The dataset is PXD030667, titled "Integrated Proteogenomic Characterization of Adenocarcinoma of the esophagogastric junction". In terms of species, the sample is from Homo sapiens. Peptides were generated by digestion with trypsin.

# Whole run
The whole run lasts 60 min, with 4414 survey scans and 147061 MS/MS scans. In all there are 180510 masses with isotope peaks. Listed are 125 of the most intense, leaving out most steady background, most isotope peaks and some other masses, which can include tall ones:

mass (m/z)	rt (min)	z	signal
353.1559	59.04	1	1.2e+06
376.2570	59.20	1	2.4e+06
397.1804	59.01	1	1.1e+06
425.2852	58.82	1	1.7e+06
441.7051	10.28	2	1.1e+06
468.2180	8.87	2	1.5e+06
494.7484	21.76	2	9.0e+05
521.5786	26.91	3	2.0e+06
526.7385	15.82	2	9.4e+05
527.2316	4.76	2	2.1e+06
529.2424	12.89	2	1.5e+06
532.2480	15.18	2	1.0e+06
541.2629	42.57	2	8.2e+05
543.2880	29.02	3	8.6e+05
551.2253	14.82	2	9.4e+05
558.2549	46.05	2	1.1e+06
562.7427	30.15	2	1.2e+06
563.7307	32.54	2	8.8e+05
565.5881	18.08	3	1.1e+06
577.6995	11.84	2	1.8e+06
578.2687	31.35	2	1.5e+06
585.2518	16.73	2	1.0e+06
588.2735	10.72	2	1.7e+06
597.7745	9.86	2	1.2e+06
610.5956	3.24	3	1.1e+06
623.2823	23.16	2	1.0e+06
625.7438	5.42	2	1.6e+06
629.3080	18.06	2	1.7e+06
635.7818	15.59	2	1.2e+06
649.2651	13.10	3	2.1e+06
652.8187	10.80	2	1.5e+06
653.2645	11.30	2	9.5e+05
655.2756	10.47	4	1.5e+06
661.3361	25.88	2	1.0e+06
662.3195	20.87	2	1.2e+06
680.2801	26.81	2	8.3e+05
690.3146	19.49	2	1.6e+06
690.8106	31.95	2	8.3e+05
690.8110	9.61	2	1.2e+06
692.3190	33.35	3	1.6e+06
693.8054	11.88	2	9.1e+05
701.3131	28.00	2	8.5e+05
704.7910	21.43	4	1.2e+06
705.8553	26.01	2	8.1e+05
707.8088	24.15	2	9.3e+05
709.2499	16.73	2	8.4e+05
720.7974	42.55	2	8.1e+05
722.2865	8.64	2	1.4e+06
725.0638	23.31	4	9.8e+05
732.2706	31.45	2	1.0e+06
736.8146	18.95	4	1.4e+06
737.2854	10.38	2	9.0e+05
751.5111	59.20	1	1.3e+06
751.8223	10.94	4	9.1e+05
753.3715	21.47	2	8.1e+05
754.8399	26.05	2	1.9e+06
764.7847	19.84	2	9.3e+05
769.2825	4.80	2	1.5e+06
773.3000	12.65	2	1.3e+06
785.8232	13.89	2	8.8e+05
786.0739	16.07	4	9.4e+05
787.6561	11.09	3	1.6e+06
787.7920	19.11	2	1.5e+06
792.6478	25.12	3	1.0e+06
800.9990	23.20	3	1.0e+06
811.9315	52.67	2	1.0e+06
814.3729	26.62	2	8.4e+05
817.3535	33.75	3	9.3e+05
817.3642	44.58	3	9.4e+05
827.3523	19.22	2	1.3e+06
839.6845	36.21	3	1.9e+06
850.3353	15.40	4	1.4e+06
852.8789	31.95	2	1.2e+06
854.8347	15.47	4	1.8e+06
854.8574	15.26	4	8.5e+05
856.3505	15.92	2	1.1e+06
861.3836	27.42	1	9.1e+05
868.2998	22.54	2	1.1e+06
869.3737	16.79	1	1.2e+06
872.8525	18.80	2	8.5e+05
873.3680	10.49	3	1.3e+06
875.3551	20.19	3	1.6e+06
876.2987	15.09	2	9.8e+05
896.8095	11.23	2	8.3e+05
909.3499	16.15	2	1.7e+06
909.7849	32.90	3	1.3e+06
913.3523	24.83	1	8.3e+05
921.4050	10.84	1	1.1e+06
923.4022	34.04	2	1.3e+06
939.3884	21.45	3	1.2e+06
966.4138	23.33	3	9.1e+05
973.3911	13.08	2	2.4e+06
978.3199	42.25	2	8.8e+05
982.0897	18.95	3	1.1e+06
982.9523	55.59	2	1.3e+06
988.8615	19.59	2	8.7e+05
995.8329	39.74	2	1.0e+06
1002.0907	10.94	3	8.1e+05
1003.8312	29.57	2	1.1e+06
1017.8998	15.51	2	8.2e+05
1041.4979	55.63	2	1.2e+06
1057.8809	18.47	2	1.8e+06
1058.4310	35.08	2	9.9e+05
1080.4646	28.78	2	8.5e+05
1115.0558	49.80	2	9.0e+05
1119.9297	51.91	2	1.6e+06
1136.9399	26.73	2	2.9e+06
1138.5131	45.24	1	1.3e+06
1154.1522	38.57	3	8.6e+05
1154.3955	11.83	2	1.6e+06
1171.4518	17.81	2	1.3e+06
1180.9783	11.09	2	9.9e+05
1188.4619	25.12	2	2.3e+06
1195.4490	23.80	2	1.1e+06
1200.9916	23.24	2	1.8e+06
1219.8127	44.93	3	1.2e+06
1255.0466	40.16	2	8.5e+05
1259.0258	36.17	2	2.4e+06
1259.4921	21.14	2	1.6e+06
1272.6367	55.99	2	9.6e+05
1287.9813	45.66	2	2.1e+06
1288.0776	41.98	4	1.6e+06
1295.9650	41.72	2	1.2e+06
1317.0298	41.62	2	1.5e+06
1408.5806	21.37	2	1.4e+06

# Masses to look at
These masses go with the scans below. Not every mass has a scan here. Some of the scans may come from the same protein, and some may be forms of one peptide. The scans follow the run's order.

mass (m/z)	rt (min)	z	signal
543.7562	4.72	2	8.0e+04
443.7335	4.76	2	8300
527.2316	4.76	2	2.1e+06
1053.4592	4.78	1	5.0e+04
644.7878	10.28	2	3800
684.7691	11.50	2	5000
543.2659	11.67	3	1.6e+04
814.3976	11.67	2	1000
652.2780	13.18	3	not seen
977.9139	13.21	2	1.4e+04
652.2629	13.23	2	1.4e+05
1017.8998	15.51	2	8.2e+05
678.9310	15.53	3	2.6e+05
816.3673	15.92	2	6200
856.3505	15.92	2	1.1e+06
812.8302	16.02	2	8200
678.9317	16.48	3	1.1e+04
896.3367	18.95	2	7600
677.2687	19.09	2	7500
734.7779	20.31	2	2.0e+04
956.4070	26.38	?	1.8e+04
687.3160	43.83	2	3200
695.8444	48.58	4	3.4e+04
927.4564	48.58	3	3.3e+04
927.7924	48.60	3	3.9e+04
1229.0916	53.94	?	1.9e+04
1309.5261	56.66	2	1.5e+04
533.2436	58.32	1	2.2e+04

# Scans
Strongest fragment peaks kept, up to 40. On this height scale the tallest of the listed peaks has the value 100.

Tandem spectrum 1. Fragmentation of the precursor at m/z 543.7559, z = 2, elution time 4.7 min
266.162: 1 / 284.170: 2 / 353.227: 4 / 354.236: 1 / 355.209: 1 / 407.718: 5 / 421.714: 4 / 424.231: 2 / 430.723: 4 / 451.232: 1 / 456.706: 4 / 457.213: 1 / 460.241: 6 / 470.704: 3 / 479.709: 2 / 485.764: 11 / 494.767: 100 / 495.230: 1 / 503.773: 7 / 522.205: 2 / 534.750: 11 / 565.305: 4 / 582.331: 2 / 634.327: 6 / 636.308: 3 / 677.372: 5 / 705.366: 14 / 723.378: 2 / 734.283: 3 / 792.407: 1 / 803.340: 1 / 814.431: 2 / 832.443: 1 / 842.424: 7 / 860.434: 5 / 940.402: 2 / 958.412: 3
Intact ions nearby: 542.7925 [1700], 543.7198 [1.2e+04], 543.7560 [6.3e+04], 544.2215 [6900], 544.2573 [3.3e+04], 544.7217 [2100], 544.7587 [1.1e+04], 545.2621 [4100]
Peak identities: 284.170 = y(2)+ +HK, 355.209 = y(3)+ +A, 522.205 = y(4)+ +S[+79.9663], 734.283 = y(6)+ +PD, 495.230 = y(8)++ +VR, 353.227 = b(3)+ +PVR, 565.305 = b(5)+ +PD, 803.340 = b(7)+ +S[+79.9663]A, 940.402 = b(8)+ +H, 470.704 = b(8)++, 266.162 = y(2)-H2O+, 424.231 = y(4)-H3PO4+, 636.308 = y(6)-H3PO4+, 792.407 = y(7)-H3PO4+, 634.327 = b(6)-H3PO4+, 705.366 = b(7)-H3PO4+, 842.424 = b(8)-H3PO4+, 421.714 = b(8)-H3PO4++, 494.767 = p-H3PO4++, 534.750 = p-H2O++
Peptide matches:
1. PVRPDS[+79.9663]AHK, probability 99%
Source protein: Palladin (PALLD, Q8WX93)

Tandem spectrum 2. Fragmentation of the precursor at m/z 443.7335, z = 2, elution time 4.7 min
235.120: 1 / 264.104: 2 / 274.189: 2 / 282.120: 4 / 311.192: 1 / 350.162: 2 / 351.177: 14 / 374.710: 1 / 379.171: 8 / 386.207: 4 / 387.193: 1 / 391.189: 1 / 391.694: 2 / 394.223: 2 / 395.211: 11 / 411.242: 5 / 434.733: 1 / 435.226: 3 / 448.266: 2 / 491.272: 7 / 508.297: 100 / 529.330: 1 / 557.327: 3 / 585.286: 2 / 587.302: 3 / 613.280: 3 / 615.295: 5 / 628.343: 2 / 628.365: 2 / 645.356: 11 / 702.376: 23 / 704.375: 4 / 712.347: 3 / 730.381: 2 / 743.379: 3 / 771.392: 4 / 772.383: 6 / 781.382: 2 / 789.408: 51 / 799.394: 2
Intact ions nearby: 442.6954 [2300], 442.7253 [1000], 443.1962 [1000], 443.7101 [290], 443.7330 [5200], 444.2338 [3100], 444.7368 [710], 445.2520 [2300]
Peak identities: 274.189 = y(2)+ +VR, 411.242 = y(3)+ +H, 508.297 = y(4)+ +P, 645.356 = y(5)+ +H, 702.376 = y(6)+ +G, 789.408 = y(7)+ +S, 395.211 = y(7)++, 379.171 = b(4)+, 613.280 = b(6)+ +PH, 712.347 = b(7)+ +V, 394.223 = y(3)-NH3+, 491.272 = y(4)-NH3+, 771.392 = y(7)-H2O+, 772.383 = y(7)-NH3+, 386.207 = y(7)-H2O++, 351.177 = a(4)+, 585.286 = a(6)+, 434.733 = p-H2O++, 435.226 = p-NH3++, 235.120 = int. HP, 282.120 = int. SGH
Peptide matches:
1. PSGHPHVR, probability 99%
Source protein: Palladin (PALLD, Q8WX93)

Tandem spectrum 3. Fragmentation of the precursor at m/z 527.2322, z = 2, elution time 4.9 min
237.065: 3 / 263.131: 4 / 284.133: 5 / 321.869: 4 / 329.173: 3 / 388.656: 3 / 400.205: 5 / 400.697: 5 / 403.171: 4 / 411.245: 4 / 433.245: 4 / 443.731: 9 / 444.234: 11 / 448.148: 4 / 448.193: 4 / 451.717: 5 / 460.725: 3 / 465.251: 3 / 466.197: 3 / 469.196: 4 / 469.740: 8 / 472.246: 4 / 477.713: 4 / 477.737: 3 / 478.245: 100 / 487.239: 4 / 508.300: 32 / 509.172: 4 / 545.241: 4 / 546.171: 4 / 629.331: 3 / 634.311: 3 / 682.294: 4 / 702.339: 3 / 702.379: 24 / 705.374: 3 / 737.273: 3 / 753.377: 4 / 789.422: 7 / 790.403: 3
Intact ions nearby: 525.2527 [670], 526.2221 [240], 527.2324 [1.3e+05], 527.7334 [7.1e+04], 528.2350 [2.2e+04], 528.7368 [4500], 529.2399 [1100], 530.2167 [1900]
Against scan 2, the neutral mass is about 167.00 Da heavier. The two peak together, so the shorter may have broken off the longer in the ion source. Recurring here: scan 2's y(3)+, y(4)+, y(6)+ and y(7)+. Moved by the same mass: scan 2's b(4)+ to 546.171 (b(5)+ here).
Peak identities: 411.245 = y(3)+ +HVR, 508.300 = y(4)+ +P, 702.379 = y(6)+ +GH, 789.422 = y(7)+ +S, 443.731 = y(8)++ +P, 546.171 = b(5)+, 448.193 = b(5)-H3PO4+, 545.241 = b(6)-H3PO4+, 237.065 = a(2)+, 478.245 = p-H3PO4++
Peptide matches:
1. S[+79.9663]PSGHPHVR, probability 99%
Source protein: Palladin (PALLD, Q8WX93)

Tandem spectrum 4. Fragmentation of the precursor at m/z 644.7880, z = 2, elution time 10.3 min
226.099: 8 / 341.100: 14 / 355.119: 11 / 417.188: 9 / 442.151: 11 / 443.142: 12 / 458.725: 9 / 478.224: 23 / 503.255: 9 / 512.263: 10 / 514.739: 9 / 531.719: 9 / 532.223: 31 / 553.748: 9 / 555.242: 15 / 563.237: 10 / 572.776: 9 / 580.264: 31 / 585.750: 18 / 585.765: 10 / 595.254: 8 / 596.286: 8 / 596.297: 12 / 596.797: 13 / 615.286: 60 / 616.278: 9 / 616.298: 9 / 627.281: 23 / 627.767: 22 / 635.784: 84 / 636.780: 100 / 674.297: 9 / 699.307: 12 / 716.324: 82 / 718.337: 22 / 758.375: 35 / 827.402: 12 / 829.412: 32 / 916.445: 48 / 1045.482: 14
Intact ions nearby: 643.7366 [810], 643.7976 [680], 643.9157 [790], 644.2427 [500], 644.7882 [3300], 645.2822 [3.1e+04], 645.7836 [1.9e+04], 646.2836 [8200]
Peak identities: 478.224 = y(4)+, 615.286 = y(5)+ +H, 716.324 = y(6)+ +T, 829.412 = y(7)+ +L, 916.445 = y(8)+ +S, 458.725 = y(8)++, 1045.482 = y(9)+ +E, 580.264 = y(10)++ +N, 674.297 = b(6)+, 699.307 = y(6)-NH3+, 514.739 = y(9)-NH3++, 355.119 = b(3)-H2O+, 442.151 = b(4)-H2O+, 443.142 = b(4)-NH3+, 555.242 = b(5)-H2O+, 635.784 = p-H2O++
Peptide matches:
1. ENESLTHSTDR, probability 99%
Source protein: Palladin (PALLD, Q8WX93)

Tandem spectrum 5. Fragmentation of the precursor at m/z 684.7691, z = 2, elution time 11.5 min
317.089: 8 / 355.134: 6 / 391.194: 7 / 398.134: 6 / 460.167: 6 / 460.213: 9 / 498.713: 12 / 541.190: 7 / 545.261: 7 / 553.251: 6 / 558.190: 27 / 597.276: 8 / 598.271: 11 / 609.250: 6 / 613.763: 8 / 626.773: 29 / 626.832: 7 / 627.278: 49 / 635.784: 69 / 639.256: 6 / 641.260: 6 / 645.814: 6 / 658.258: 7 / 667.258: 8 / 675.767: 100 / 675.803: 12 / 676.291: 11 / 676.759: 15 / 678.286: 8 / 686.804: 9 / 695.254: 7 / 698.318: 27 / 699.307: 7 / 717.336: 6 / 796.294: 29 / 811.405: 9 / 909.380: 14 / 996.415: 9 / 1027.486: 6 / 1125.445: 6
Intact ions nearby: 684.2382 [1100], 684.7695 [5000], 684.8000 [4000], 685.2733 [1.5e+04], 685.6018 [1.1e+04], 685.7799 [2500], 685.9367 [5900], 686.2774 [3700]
Compared with scan 4, this peptide measures about 79.96 Da heavier. Moved by the same mass: scan 4's y(4)+ to 558.190, y(5)+ to 695.254, y(6)+ to 796.294, y(7)+ to 909.380, y(8)+ to 996.415.
Peak identities: 391.194 = y(3)+ +TDR, 558.190 = y(4)+ +S[+79.9663], 695.254 = y(5)+ +H, 796.294 = y(6)+ +T, 909.380 = y(7)+ +L, 996.415 = y(8)+ +S, 498.713 = y(8)++, 1125.445 = y(9)+ +E, 460.167 = b(4)+, 460.213 = y(4)-H3PO4+, 597.276 = y(5)-H3PO4+, 698.318 = y(6)-H3PO4+, 811.405 = y(7)-H3PO4+, 1027.486 = y(9)-H3PO4+, 635.784 = p-H3PO4++, 675.767 = p-H2O++
Peptide matches:
1. ENESLTHS[+79.9663]TDR, probability 95%
Source protein: Palladin (PALLD, Q8WX93)

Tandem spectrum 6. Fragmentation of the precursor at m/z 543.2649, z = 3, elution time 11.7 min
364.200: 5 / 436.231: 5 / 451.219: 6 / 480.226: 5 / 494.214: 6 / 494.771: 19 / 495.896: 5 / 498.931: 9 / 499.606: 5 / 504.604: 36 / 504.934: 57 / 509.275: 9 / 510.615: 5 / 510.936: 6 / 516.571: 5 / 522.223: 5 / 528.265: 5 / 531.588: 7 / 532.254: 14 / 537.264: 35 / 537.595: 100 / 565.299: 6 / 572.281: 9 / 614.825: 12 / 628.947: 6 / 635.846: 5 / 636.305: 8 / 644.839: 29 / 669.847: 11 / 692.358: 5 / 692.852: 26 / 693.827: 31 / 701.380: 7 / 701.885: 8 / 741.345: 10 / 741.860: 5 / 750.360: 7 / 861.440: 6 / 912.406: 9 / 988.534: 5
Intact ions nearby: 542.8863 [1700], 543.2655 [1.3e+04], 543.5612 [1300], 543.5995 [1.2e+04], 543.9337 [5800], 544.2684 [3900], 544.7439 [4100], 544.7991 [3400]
Peak identities: 636.305 = y(11)++, 693.827 = y(12)++ +D, 750.360 = y(13)++ +L, 741.345 = b(13)++, 988.534 = y(9)-H3PO4+, 494.771 = y(9)-H3PO4++, 644.839 = y(12)-H3PO4++, 701.380 = y(13)-H3PO4++, 741.860 = y(13)-NH3++, 692.358 = b(13)-H3PO4++, 510.615 = p-H3PO4+++, 537.264 = p-H2O+++, 537.595 = p-NH3+++, 701.885 = y(13)-H3PO4++ isotope
Peptide matches:
1. QLDGKPVRPDS[+79.9663]AHK, probability 90%
Source protein: Palladin (PALLD, Q8WX93)

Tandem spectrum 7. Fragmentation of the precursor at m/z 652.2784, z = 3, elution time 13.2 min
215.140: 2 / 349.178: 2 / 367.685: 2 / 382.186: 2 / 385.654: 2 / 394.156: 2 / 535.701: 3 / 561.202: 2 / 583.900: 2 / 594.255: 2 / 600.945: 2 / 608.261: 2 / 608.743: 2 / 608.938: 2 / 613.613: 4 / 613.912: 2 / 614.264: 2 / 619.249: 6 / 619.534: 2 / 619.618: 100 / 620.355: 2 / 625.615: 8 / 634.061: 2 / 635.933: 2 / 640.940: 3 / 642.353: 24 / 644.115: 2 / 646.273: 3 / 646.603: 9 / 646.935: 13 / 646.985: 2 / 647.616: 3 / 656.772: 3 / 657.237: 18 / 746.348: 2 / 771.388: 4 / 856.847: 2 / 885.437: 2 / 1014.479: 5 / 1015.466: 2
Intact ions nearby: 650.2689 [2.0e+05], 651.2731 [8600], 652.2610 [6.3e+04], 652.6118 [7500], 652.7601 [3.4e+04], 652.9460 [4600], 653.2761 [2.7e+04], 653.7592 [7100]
Peak identities: 642.353 = y(5)+, 771.388 = y(6)+ +E, 885.437 = y(7)+ +N, 1014.479 = y(8)+ +E, 657.237 = b(11)++, 656.772 = b(12)-H3PO4++, 619.618 = p-H3PO4+++, 646.273 = p-H2O+++, 646.603 = p-NH3+++, 646.935 = p-NH3+++ isotope
Peptide matches:
1. S[+79.9663]RSRDSGDENEPIQER, probability 40%
2. SRS[+79.9663]RDSGDENEPIQER, probability 25%
3. SRSRDS[+79.9663]GDENEPIQER, probability 20%
These differ only in where the modification sits.
Source protein: Palladin (PALLD, Q8WX93)

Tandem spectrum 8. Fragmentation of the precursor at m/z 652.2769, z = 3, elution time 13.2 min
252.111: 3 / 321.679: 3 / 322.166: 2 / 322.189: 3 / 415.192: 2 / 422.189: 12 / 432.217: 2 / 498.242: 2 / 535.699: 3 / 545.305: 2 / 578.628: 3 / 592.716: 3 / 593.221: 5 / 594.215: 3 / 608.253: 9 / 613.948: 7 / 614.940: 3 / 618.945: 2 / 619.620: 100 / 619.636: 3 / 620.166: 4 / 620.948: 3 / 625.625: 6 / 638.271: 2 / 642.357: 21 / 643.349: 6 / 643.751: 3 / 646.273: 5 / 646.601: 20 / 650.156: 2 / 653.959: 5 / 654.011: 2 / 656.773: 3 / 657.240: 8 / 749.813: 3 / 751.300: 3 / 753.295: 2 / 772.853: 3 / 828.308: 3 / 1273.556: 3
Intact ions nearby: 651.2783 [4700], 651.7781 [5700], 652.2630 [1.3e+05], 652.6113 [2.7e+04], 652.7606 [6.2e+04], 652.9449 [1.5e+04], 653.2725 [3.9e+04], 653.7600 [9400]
Peak identities: 432.217 = y(3)+ +QER, 545.305 = y(4)+ +I, 642.357 = y(5)+ +P, 321.679 = y(5)++, 1273.556 = y(11)+, 772.853 = y(13)++ +RD, 535.699 = b(9)++, 592.716 = b(10)++ +N, 657.240 = b(11)++ +E, 415.192 = y(3)-NH3+, 751.300 = b(6)-H2O+, 422.189 = b(8)-H3PO4++, 608.253 = b(11)-H3PO4++, 656.773 = b(12)-H3PO4++, 753.295 = b(13)-H2O++, 619.620 = p-H3PO4+++, 646.273 = p-H2O+++, 646.601 = p-NH3+++
Peptide matches:
1. SRS[+79.9663]RDSGDENEPIQER, probability 50%
2. S[+79.9663]RSRDSGDENEPIQER, probability 40%
3. SRSRDS[+79.9663]GDENEPIQER, probability 5%
These differ only in where the modification sits.
Source protein: Palladin (PALLD, Q8WX93)

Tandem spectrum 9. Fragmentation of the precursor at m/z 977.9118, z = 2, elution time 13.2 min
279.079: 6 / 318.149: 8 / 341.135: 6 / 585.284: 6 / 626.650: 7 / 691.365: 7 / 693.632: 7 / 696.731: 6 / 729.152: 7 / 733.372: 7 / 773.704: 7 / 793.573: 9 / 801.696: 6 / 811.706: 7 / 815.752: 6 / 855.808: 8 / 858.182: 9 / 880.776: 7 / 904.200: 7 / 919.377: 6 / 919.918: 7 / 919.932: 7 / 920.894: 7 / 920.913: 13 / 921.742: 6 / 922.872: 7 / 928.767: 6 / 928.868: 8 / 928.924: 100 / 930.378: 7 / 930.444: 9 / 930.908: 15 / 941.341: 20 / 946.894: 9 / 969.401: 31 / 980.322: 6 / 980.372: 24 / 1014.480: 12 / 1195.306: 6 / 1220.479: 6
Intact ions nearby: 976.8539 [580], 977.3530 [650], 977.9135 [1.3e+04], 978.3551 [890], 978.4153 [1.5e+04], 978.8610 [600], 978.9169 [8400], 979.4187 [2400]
Peak identities: 1014.480 = y(8)+, 941.341 = b(8)+, 585.284 = b(5)-NH3+, 928.924 = p-H3PO4++, 969.401 = p-NH3++
Peptide matches:
1. SRSRDS[+79.9663]GDENEPIQER, probability 30%
2. SRS[+79.9663]RDSGDENEPIQER, probability 15%
3. S[+79.9663]RSRDSGDENEPIQER, probability 10%
These differ only in where the modification sits.
Source protein: Palladin (PALLD, Q8WX93), if the peptide is right

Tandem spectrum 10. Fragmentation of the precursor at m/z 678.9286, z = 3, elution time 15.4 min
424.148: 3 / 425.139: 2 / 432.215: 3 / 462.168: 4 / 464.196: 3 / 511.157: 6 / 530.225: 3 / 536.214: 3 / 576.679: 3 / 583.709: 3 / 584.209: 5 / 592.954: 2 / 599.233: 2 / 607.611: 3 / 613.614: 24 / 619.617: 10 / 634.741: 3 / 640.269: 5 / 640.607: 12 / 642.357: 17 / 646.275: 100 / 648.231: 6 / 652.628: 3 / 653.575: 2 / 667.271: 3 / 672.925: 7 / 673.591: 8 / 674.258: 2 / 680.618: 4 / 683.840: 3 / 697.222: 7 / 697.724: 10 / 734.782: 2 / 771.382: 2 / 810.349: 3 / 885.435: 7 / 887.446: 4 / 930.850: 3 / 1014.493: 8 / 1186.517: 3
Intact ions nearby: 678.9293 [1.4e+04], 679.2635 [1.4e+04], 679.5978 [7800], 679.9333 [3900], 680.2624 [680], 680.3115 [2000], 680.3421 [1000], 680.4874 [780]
Peak identities: 432.215 = y(3)+ +QER, 642.357 = y(5)+ +PI, 885.435 = y(7)+ +NE, 1014.493 = y(8)+ +E, 1186.517 = y(10)+ +GD, 734.782 = y(12)++ +DS[+79.9663], 425.139 = b(6)++, 511.157 = b(8)++ +GD, 697.222 = b(11)++ +ENE, 930.850 = b(15)++, 462.168 = b(8)-H3PO4++, 583.709 = b(10)-H3PO4++, 648.231 = b(11)-H3PO4++, 646.275 = p-H3PO4+++, 672.925 = p-H2O+++, 697.724 = b(11)++ isotope
Peptide matches:
1. S[+79.9663]RSRDS[+79.9663]GDENEPIQER, probability 45%
2. SRS[+79.9663]RDS[+79.9663]GDENEPIQER, probability 35%
3. S[+79.9663]RS[+79.9663]RDSGDENEPIQER, probability 20%
These differ only in where the modification sits.
Source protein: Palladin (PALLD, Q8WX93)

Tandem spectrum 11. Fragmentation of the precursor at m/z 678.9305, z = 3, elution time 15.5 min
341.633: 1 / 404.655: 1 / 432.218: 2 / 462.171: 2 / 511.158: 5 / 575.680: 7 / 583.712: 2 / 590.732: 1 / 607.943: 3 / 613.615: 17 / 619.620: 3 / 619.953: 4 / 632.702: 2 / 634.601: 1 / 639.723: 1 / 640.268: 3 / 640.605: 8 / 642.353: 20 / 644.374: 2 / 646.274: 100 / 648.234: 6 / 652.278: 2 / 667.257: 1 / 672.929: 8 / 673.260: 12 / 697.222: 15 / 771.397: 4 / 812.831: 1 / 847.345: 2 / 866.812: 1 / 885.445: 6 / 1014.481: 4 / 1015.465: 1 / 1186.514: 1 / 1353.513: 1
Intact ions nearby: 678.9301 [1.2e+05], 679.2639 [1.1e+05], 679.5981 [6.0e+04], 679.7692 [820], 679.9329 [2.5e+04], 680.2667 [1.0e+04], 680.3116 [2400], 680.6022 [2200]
Peak identities: 432.218 = y(3)+ +QER, 642.353 = y(5)+ +PI, 771.397 = y(6)+ +E, 885.445 = y(7)+ +N, 1014.481 = y(8)+ +E, 1353.513 = y(11)+ +S[+79.9663]GD, 812.831 = y(13)++ +RD, 341.633 = b(5)++, 511.158 = b(8)++ +S[+79.9663]GD, 575.680 = b(9)++ +E, 632.702 = b(10)++ +N, 697.222 = b(11)++ +E, 847.345 = y(14)-H3PO4++, 404.655 = b(7)-H3PO4++, 462.171 = b(8)-H3PO4++, 583.712 = b(10)-H3PO4++, 648.234 = b(11)-H3PO4++, 646.274 = p-H3PO4+++, 672.929 = p-H2O+++, 673.260 = p-NH3+++
Peptide matches:
1. SRS[+79.9663]RDS[+79.9663]GDENEPIQER, probability 80%
2. S[+79.9663]RSRDS[+79.9663]GDENEPIQER, probability 15%
These differ only in where the modification sits.
Source protein: Palladin (PALLD, Q8WX93)

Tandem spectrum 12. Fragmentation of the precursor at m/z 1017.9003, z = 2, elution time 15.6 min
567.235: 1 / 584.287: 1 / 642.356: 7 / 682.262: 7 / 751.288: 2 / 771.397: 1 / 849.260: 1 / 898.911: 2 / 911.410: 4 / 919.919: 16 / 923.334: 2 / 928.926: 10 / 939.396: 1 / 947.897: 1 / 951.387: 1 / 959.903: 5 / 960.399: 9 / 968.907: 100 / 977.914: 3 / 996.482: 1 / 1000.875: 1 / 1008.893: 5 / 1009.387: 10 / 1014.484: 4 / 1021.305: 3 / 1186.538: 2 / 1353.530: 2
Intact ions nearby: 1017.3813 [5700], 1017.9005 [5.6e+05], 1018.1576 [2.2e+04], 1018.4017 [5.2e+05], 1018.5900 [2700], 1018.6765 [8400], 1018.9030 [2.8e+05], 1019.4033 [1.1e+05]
Peak identities: 642.356 = y(5)+, 771.397 = y(6)+ +E, 1014.484 = y(8)+ +EN, 1186.538 = y(10)+ +GD, 1353.530 = y(11)+ +S[+79.9663], 567.235 = b(4)+, 682.262 = b(5)+ +D, 849.260 = b(6)+ +S[+79.9663], 1021.305 = b(8)+ +GD, 996.482 = y(8)-H2O+, 584.287 = b(5)-H3PO4+, 751.288 = b(6)-H3PO4+, 923.334 = b(8)-H3PO4+, 968.907 = p-H3PO4++, 1008.893 = p-H2O++, 1009.387 = p-NH3++
Peptide matches:
1. SRS[+79.9663]RDS[+79.9663]GDENEPIQER, probability 50%
2. S[+79.9663]RSRDS[+79.9663]GDENEPIQER, probability 35%
These differ only in where the modification sits.
Source protein: Palladin (PALLD, Q8WX93)

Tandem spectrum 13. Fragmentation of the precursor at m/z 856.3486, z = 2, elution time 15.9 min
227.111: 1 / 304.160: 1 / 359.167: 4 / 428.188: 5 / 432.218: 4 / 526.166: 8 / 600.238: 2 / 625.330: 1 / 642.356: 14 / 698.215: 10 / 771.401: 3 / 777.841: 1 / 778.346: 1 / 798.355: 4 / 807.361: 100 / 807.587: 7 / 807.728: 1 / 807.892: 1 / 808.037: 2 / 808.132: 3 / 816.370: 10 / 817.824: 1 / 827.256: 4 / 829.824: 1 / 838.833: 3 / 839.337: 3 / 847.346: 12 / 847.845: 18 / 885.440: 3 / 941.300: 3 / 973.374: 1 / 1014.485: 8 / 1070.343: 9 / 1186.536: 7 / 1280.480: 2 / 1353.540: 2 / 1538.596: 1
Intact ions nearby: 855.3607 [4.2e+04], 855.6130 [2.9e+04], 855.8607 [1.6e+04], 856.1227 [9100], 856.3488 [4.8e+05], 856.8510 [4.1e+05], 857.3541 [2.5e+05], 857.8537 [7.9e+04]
Peak identities: 304.160 = y(2)+ +ER, 432.218 = y(3)+ +Q, 642.356 = y(5)+ +PI, 771.401 = y(6)+ +E, 885.440 = y(7)+ +N, 1014.485 = y(8)+ +E, 1186.536 = y(10)+ +GD, 1353.540 = y(11)+ +S[+79.9663], 359.167 = b(3)+ +SRD, 526.166 = b(4)+ +S[+79.9663], 698.215 = b(6)+ +GD, 827.256 = b(7)+ +E, 941.300 = b(8)+ +N, 1070.343 = b(9)+ +E, 1280.480 = b(11)+ +PI, 625.330 = y(5)-NH3+, 227.111 = b(2)-NH3+, 428.188 = b(4)-H3PO4+, 600.238 = b(6)-H3PO4+, 807.361 = p-H3PO4++, 847.346 = p-H2O++, 847.845 = p-H2O++ isotope
Peptide matches:
1. SRDS[+79.9663]GDENEPIQER, probability 99%
Source protein: Palladin (PALLD, Q8WX93)

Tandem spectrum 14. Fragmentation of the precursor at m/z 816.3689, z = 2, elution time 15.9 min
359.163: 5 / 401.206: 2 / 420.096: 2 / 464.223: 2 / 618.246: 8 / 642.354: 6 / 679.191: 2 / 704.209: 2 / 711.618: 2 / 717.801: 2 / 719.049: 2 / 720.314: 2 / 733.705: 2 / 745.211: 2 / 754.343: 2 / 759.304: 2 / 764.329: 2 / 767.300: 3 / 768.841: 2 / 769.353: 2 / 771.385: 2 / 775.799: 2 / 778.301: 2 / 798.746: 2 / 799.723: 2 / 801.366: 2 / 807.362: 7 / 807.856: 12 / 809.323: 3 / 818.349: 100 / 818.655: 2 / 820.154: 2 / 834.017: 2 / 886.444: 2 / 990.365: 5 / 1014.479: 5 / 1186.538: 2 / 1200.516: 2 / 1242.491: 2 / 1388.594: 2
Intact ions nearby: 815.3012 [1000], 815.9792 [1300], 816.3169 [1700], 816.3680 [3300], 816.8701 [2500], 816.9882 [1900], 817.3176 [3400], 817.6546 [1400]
Compared with scan 13, this peptide measures about 79.96 Da lighter. Shared peaks include that scan's b(3)+, y(5)+, y(6)+, y(8)+ and y(10)+. Shifted by that mass: that scan's b(6)+ to 618.246, b(9)+ to 990.365, b(11)+ to 1200.516.
Peak identities: 642.354 = y(5)+, 771.385 = y(6)+ +E, 1014.479 = y(8)+ +EN, 1186.538 = y(10)+ +GD, 1388.594 = y(12)+ +DS, 359.163 = b(3)+ +SRD, 618.246 = b(6)+ +SGD, 990.365 = b(9)+ +ENE, 1200.516 = b(11)+ +PI, 764.329 = y(13)-NH3++, 720.314 = b(13)-H2O++, 807.362 = p-H2O++, 807.856 = p-NH3++
Peptide matches:
1. SRDSGDENEPIQER, probability 99%
Source protein: Palladin (PALLD, Q8WX93)

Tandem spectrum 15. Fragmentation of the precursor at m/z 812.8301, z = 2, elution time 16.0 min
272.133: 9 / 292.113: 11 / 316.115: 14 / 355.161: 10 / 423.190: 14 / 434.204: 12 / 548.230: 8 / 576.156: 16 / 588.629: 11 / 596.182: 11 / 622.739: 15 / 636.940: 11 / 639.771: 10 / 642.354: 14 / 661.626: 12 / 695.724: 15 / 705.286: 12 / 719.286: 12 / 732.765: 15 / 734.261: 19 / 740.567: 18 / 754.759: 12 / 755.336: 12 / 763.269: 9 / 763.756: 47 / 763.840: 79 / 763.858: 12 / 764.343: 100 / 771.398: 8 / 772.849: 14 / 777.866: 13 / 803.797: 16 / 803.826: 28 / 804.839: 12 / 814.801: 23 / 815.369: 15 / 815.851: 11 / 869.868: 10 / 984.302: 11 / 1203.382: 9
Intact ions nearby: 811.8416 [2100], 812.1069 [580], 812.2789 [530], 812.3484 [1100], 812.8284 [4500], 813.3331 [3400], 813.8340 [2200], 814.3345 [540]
Against scan 13, the neutral mass is about 87.04 Da lighter. Recurring here: that scan's y(5)+ and y(6)+. Shifted by that mass: scan 13's b(3)+ to 272.133 (b(2)+ here).
Peak identities: 642.354 = y(5)+, 771.398 = y(6)+ +E, 272.133 = b(2)+ +RD, 548.230 = b(10)-H3PO4++, 763.840 = p-H3PO4++, 803.826 = p-H2O++, 764.343 = p-H3PO4++ isotope
Peptide matches:
1. RDS[+79.9663]GDENEPIQER, probability 70%
Source protein: Palladin (PALLD, Q8WX93), if the peptide is right

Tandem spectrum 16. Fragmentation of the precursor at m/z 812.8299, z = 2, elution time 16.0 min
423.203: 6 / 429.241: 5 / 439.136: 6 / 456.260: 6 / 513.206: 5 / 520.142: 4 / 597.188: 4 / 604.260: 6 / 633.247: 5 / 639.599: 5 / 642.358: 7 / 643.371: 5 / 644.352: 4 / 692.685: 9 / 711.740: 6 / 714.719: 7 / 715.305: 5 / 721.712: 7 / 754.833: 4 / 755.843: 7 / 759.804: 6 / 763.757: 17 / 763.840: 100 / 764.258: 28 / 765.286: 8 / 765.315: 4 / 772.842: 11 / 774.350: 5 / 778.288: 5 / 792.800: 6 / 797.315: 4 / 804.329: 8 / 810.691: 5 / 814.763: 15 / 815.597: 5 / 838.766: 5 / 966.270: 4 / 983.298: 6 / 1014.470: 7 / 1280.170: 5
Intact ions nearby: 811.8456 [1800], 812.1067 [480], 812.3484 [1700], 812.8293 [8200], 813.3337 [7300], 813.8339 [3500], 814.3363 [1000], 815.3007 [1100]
Peak identities: 642.358 = y(5)+, 1014.470 = y(8)+ +ENE, 439.136 = b(3)+ +RDS[+79.9663], 983.298 = b(8)+, 513.206 = b(5)-H3PO4+, 966.270 = b(8)-NH3+, 763.840 = p-H3PO4++, 804.329 = p-NH3++
Peptide matches:
1. RDS[+79.9663]GDENEPIQER, probability 35%
Source protein: Palladin (PALLD, Q8WX93), if the peptide is right

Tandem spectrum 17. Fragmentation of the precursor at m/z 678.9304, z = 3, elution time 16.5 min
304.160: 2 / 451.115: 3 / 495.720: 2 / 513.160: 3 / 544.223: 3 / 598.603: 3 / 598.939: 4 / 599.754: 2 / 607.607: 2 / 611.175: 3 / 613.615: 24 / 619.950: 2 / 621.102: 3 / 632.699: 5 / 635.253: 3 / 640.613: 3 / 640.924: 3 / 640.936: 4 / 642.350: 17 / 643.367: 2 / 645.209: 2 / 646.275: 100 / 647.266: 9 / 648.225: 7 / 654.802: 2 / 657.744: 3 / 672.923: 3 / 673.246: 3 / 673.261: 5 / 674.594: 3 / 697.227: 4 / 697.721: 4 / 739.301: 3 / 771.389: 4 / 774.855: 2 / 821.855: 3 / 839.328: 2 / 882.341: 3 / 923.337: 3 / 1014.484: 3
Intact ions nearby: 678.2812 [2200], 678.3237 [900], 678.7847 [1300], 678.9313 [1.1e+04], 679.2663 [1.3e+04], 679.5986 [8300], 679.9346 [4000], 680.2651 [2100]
Peak identities: 304.160 = y(2)+ +ER, 642.350 = y(5)+ +PIQ, 771.389 = y(6)+ +E, 1014.484 = y(8)+ +EN, 632.699 = b(10)++, 697.227 = b(11)++ +E, 923.337 = b(8)-H3PO4+, 648.225 = b(11)-H3PO4++, 646.275 = p-H3PO4+++, 672.923 = p-H2O+++, 673.261 = p-NH3+++
Peptide matches:
1. S[+79.9663]RSRDS[+79.9663]GDENEPIQER, probability 35%
2. S[+79.9663]RS[+79.9663]RDSGDENEPIQER, probability 35%
3. SRS[+79.9663]RDS[+79.9663]GDENEPIQER, probability 20%
These differ only in where the modification sits.
Source protein: Palladin (PALLD, Q8WX93)

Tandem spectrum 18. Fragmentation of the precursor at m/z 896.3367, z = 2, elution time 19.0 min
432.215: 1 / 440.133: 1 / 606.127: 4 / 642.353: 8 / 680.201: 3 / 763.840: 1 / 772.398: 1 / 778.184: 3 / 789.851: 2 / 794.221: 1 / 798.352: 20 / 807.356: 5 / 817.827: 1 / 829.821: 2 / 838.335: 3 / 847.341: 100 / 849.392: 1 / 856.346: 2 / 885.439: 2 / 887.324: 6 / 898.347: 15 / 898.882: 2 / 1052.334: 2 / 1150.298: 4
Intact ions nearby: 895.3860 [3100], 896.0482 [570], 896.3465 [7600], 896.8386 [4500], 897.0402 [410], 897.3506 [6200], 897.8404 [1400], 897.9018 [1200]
Against scan 13, the neutral mass is about 79.98 Da heavier. Shared peaks include that scan's y(3)+, y(5)+ and y(7)+. Shifted by that mass: that scan's b(6)+ to 778.184, b(9)+ to 1150.298.
Peak identities: 432.215 = y(3)+ +QER, 642.353 = y(5)+ +PI, 885.439 = y(7)+ +NE, 606.127 = b(4)+, 778.184 = b(6)+ +GD, 1150.298 = b(9)+ +ENE, 763.840 = y(13)-H3PO4++, 680.201 = b(6)-H3PO4+, 1052.334 = b(9)-H3PO4+, 847.341 = p-H3PO4++, 887.324 = p-H2O++
Peptide matches:
1. S[+79.9663]RDS[+79.9663]GDENEPIQER, probability 90%
Source protein: Palladin (PALLD, Q8WX93)

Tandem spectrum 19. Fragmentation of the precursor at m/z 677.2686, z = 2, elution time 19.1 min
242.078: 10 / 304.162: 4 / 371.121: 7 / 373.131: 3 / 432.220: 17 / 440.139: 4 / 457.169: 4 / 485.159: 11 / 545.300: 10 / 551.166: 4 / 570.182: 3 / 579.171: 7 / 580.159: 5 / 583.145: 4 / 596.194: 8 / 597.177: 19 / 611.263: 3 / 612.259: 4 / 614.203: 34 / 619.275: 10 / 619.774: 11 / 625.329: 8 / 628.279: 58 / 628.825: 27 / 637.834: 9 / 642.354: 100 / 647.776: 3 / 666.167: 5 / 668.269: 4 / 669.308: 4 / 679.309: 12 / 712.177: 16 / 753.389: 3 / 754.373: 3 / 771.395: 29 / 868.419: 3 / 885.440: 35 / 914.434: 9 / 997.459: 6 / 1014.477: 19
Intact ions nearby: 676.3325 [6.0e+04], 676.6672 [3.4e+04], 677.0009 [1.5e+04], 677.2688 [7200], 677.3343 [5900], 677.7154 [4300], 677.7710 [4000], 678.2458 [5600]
Relative to scan 13, this peptide measures about 358.16 Da lighter. The peaks in common include that scan's y(2)+, y(3)+, y(5)+, y(6)+, y(7)+ and y(8)+. Shifted by that mass: that scan's b(8)+ to 583.145 (b(5)+ here), b(9)+ to 712.177 (b(6)+ here).
Peak identities: 304.162 = y(2)+ +ER, 432.220 = y(3)+ +Q, 545.300 = y(4)+ +I, 642.354 = y(5)+ +P, 771.395 = y(6)+ +E, 885.440 = y(7)+ +N, 1014.477 = y(8)+ +E, 583.145 = b(5)+, 712.177 = b(6)+ +E, 625.329 = y(5)-NH3+, 753.389 = y(6)-H2O+, 754.373 = y(6)-NH3+, 868.419 = y(7)-NH3+, 997.459 = y(8)-NH3+, 242.078 = b(3)-H3PO4+, 371.121 = b(4)-H3PO4+, 485.159 = b(5)-H3PO4+, 614.203 = b(6)-H3PO4+, 628.279 = p-H3PO4++, 668.269 = p-H2O++
Peptide matches:
1. S[+79.9663]GDENEPIQER, probability 99%
Source protein: Palladin (PALLD, Q8WX93)

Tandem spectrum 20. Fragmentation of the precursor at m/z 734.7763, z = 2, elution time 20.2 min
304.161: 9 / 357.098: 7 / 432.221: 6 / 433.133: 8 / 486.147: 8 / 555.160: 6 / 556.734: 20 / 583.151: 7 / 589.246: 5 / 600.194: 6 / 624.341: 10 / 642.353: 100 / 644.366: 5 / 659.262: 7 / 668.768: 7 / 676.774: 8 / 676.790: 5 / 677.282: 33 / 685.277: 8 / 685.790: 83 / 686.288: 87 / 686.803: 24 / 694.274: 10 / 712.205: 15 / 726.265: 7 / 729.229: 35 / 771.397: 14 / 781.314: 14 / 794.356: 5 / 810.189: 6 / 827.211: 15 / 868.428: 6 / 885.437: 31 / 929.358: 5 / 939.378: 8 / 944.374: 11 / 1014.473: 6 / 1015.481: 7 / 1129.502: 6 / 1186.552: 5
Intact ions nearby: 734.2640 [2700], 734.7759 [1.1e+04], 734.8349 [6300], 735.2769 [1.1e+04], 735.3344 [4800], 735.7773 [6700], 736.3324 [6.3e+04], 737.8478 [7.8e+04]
Against scan 19, the neutral mass is about 115.02 Da heavier. The peaks in common include scan 19's y(2)+, y(3)+, y(5)+, y(6)+, y(7)+ and y(8)+. Moved by the same mass: that scan's b(6)+ to 827.211 (b(7)+ here).
Peak identities: 304.161 = y(2)+ +ER, 432.221 = y(3)+ +Q, 642.353 = y(5)+ +PI, 771.397 = y(6)+ +E, 885.437 = y(7)+ +N, 1014.473 = y(8)+ +E, 1129.502 = y(9)+ +D, 1186.552 = y(10)+ +G, 677.282 = y(11)++ +S[+79.9663], 827.211 = b(7)+, 624.341 = y(5)-H2O+, 868.428 = y(7)-NH3+, 668.768 = y(11)-NH3++, 357.098 = b(4)-H3PO4+, 486.147 = b(5)-H3PO4+, 600.194 = b(6)-H3PO4+, 729.229 = b(7)-H3PO4+, 810.189 = b(7)-NH3+, 939.378 = b(9)-H3PO4+, 685.790 = p-H3PO4++, 726.265 = p-NH3++, 686.288 = p-H3PO4++ isotope, 1015.481 = y(8)+ isotope
Peptide matches:
1. DS[+79.9663]GDENEPIQER, probability 99%
Source protein: Palladin (PALLD, Q8WX93)

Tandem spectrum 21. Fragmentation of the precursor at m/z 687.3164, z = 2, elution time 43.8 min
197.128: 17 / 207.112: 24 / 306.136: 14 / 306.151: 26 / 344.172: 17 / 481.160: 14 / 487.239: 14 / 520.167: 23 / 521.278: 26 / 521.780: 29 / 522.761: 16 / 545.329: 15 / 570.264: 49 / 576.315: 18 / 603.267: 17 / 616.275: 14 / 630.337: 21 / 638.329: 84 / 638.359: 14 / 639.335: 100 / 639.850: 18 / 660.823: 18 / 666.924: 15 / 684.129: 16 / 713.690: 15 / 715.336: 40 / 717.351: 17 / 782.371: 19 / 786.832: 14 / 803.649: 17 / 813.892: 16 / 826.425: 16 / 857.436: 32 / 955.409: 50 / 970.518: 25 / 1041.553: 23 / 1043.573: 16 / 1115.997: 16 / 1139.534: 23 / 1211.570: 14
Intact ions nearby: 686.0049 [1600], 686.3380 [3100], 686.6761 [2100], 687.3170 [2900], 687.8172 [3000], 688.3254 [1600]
Peak identities: 545.329 = y(5)+, 955.409 = y(8)+ +S[+79.9663]DQ, 1139.534 = y(10)+ +AL, 570.264 = y(10)++, 306.151 = b(3)+ +YAA, 857.436 = y(8)-H3PO4+, 970.518 = y(9)-H3PO4+, 1041.553 = y(10)-H3PO4+, 521.278 = y(10)-H3PO4++, 603.267 = b(6)-H3PO4+, 207.112 = a(2)+, 638.329 = p-H3PO4++, 521.780 = y(10)-H3PO4++ isotope
Peptide matches:
1. YAALS[+79.9663]DQGLDIK, probability 90%
Source protein: Palladin (PALLD, Q8WX93)

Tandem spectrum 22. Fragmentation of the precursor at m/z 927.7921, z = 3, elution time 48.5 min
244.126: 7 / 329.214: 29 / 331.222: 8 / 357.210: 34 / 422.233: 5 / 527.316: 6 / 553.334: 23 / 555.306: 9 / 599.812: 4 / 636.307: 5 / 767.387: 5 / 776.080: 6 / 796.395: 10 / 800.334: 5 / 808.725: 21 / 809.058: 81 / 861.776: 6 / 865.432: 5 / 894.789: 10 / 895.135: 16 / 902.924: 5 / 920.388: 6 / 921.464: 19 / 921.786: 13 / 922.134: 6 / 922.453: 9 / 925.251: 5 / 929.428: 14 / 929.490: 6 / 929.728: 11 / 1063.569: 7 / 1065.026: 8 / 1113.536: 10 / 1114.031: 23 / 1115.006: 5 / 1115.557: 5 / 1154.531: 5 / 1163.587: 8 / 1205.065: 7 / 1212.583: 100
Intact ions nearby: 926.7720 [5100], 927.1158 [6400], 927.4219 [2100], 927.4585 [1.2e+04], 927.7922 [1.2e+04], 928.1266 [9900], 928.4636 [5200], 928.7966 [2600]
Peak identities: 636.307 = y(11)++, 1065.026 = y(18)++, 1113.536 = y(19)++ +P, 1212.583 = y(21)++ +PT, 244.126 = b(3)+ +VSG, 357.210 = b(4)+ +L, 555.306 = b(6)+ +PT, 767.387 = b(8)+ +PD, 1163.587 = y(21)-H3PO4++, 1063.569 = b(20)-H2O++, 1205.065 = b(22)-NH3++, 329.214 = a(4)+, 527.316 = a(6)+, 894.789 = p-H3PO4+++, 921.464 = p-H2O+++, 921.786 = p-NH3+++, 1114.031 = y(19)++ isotope
Peptide matches:
1. VSGLPTPDLSWQLDGKPVRPDS[+79.9663]AHK via the M+1 peak, probability 85%
Source protein: Palladin (PALLD, Q8WX93)

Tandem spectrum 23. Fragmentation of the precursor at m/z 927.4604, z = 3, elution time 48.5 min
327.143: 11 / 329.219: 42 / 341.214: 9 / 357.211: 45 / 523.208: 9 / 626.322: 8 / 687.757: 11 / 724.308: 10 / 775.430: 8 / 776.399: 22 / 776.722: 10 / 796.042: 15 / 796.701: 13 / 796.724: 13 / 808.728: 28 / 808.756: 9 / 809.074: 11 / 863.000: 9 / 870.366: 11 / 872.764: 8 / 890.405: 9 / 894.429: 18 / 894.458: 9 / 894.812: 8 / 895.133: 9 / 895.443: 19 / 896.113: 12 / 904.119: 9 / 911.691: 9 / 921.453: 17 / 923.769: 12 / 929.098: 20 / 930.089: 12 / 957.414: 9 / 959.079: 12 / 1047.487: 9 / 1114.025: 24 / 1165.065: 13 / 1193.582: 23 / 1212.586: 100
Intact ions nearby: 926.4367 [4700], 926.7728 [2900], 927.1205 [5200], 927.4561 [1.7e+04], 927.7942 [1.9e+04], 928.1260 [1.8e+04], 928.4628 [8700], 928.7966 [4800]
Peak identities: 890.405 = y(7)+, 1212.586 = y(21)++, 357.211 = b(4)+, 329.219 = a(4)+, 894.812 = p-H3PO4+++, 921.453 = p-H2O+++
Peptide matches:
1. VSGLPTPDLSWQLDGKPVRPDS[+79.9663]AHK, probability 45%
2. VSGLPTPDLS[+79.9663]WQLDGKPVRPDSAHK, probability 10%
3. VSGLPT[+79.9663]PDLSWQLDGKPVRPDSAHK, probability 5%
These differ only in where the modification sits.
Source protein: Palladin (PALLD, Q8WX93), if the peptide is right

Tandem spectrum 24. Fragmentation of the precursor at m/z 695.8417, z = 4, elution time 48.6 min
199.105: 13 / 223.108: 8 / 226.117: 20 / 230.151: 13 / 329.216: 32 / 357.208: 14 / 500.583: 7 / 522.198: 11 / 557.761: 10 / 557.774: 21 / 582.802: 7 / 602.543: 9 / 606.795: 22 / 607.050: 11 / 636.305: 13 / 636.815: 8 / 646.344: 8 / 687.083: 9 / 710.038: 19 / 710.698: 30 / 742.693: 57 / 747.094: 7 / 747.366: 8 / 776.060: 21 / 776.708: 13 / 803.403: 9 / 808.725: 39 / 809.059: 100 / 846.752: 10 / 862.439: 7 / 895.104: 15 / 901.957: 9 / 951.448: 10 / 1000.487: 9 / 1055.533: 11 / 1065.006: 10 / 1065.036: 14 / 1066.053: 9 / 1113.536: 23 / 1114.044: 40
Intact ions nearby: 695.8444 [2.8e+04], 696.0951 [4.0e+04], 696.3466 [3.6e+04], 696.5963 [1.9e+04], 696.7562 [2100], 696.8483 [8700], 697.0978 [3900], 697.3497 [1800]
Peak identities: 522.198 = y(4)+, 636.305 = y(11)++, 500.583 = y(13)+++ +LD, 1065.006 = y(18)++, 1113.536 = y(19)++ +P, 742.693 = y(19)+++, 808.725 = y(21)+++ +PT, 357.208 = b(4)+, 901.957 = y(16)-H3PO4++, 226.117 = b(3)-H2O+, 329.216 = a(4)+, 809.059 = y(21)+++ isotope, 1114.044 = y(19)++ isotope
Peptide matches:
1. VSGLPTPDLSWQLDGKPVRPDS[+79.9663]AHK, probability 85%
2. VSGLPTPDLS[+79.9663]WQLDGKPVRPDSAHK, probability 5%
These differ only in where the modification sits.
Source protein: Palladin (PALLD, Q8WX93)

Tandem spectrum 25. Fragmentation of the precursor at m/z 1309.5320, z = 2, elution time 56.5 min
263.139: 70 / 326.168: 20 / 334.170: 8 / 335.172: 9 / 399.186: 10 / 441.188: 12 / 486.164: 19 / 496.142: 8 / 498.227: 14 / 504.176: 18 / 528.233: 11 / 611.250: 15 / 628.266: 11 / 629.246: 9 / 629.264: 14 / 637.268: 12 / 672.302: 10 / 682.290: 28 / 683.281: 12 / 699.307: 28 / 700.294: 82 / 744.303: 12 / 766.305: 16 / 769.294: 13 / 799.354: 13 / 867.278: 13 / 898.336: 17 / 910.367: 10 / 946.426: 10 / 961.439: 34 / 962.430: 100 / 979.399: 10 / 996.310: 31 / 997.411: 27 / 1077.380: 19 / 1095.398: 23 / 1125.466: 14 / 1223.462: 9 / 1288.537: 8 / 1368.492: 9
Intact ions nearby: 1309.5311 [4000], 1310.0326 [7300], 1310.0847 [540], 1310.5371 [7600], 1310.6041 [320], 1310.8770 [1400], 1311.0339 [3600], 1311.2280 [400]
Peak identities: 263.139 = y(2)+ +PF, 334.170 = y(3)+ +A, 961.439 = y(9)+, 399.186 = b(4)+, 528.233 = b(5)+ +E, 867.278 = b(8)+ +S[+79.9663]GD, 996.310 = b(9)+ +E, 1095.398 = b(10)+ +V, 1223.462 = b(11)+ +Q, 769.294 = b(8)-H3PO4+, 898.336 = b(9)-H3PO4+, 997.411 = b(10)-H3PO4+, 1077.380 = b(10)-H2O+, 1125.466 = b(11)-H3PO4+, 1288.537 = b(12)-H3PO4+, 1368.492 = b(12)-H2O+, 326.168 = int. PVE
Peptide matches:
1. SPVDES[+79.9663]GDEVQYGDVPVENGMAPF, probability 90%
Source protein: Palladin (PALLD, Q8WX93)

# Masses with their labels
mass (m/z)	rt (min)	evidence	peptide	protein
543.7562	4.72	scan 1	PVRPDS[+79.9663]AHK	PALLD
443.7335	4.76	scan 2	PSGHPHVR	PALLD
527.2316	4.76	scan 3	S[+79.9663]PSGHPHVR	PALLD
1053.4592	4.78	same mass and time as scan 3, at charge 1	S[+79.9663]PSGHPHVR	PALLD
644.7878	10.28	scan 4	ENESLTHSTDR	PALLD
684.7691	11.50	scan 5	ENESLTHS[+79.9663]TDR	PALLD
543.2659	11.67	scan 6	QLDGKPVRPDS[+79.9663]AHK	PALLD
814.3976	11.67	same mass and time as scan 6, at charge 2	QLDGKPVRPDS[+79.9663]AHK	PALLD
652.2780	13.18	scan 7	S[+79.9663]RSRDSGDENEPIQER (site uncertain)	PALLD
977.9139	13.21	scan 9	SRSRDS[+79.9663]GDENEPIQER (only a guess)	PALLD, if the peptide is right
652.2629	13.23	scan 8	SRS[+79.9663]RDSGDENEPIQER (site uncertain)	PALLD
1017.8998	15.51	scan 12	SRS[+79.9663]RDS[+79.9663]GDENEPIQER (site uncertain)	PALLD
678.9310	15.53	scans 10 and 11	SRS[+79.9663]RDS[+79.9663]GDENEPIQER (site uncertain)	PALLD
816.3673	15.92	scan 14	SRDSGDENEPIQER	PALLD
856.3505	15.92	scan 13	SRDS[+79.9663]GDENEPIQER	PALLD
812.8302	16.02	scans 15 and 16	RDS[+79.9663]GDENEPIQER (uncertain)	PALLD, if the peptide is right
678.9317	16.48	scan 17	S[+79.9663]RSRDS[+79.9663]GDENEPIQER (site uncertain)	PALLD
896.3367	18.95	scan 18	S[+79.9663]RDS[+79.9663]GDENEPIQER	PALLD
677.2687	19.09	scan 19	S[+79.9663]GDENEPIQER	PALLD
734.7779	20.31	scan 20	DS[+79.9663]GDENEPIQER	PALLD
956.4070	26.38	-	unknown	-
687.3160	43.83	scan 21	YAALS[+79.9663]DQGLDIK	PALLD
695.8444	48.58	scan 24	VSGLPTPDLSWQLDGKPVRPDS[+79.9663]AHK (site uncertain)	PALLD
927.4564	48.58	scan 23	VSGLPTPDLSWQLDGKPVRPDS[+79.9663]AHK (only a guess)	PALLD, if the peptide is right
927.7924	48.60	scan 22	VSGLPTPDLSWQLDGKPVRPDS[+79.9663]AHK via the M+1 peak	PALLD
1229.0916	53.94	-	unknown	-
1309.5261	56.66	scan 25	SPVDES[+79.9663]GDEVQYGDVPVENGMAPF	PALLD
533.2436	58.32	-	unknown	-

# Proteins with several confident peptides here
- Scans 1, 2, 3, 4, 5, 6, 7, 8, 10, 11, 12, 13, 14, 17, 18, 19, 20, 21, 22, 24 and 25: 12 peptides of Palladin (PALLD, Q8WX93). These scans cover residues 979-1002, 1104-1112, 1116-1131, 1158-1182, 1270-1280 and 1348-1359 of its 1383 residues. Scans 9, 15, 16 and 23 may belong here too.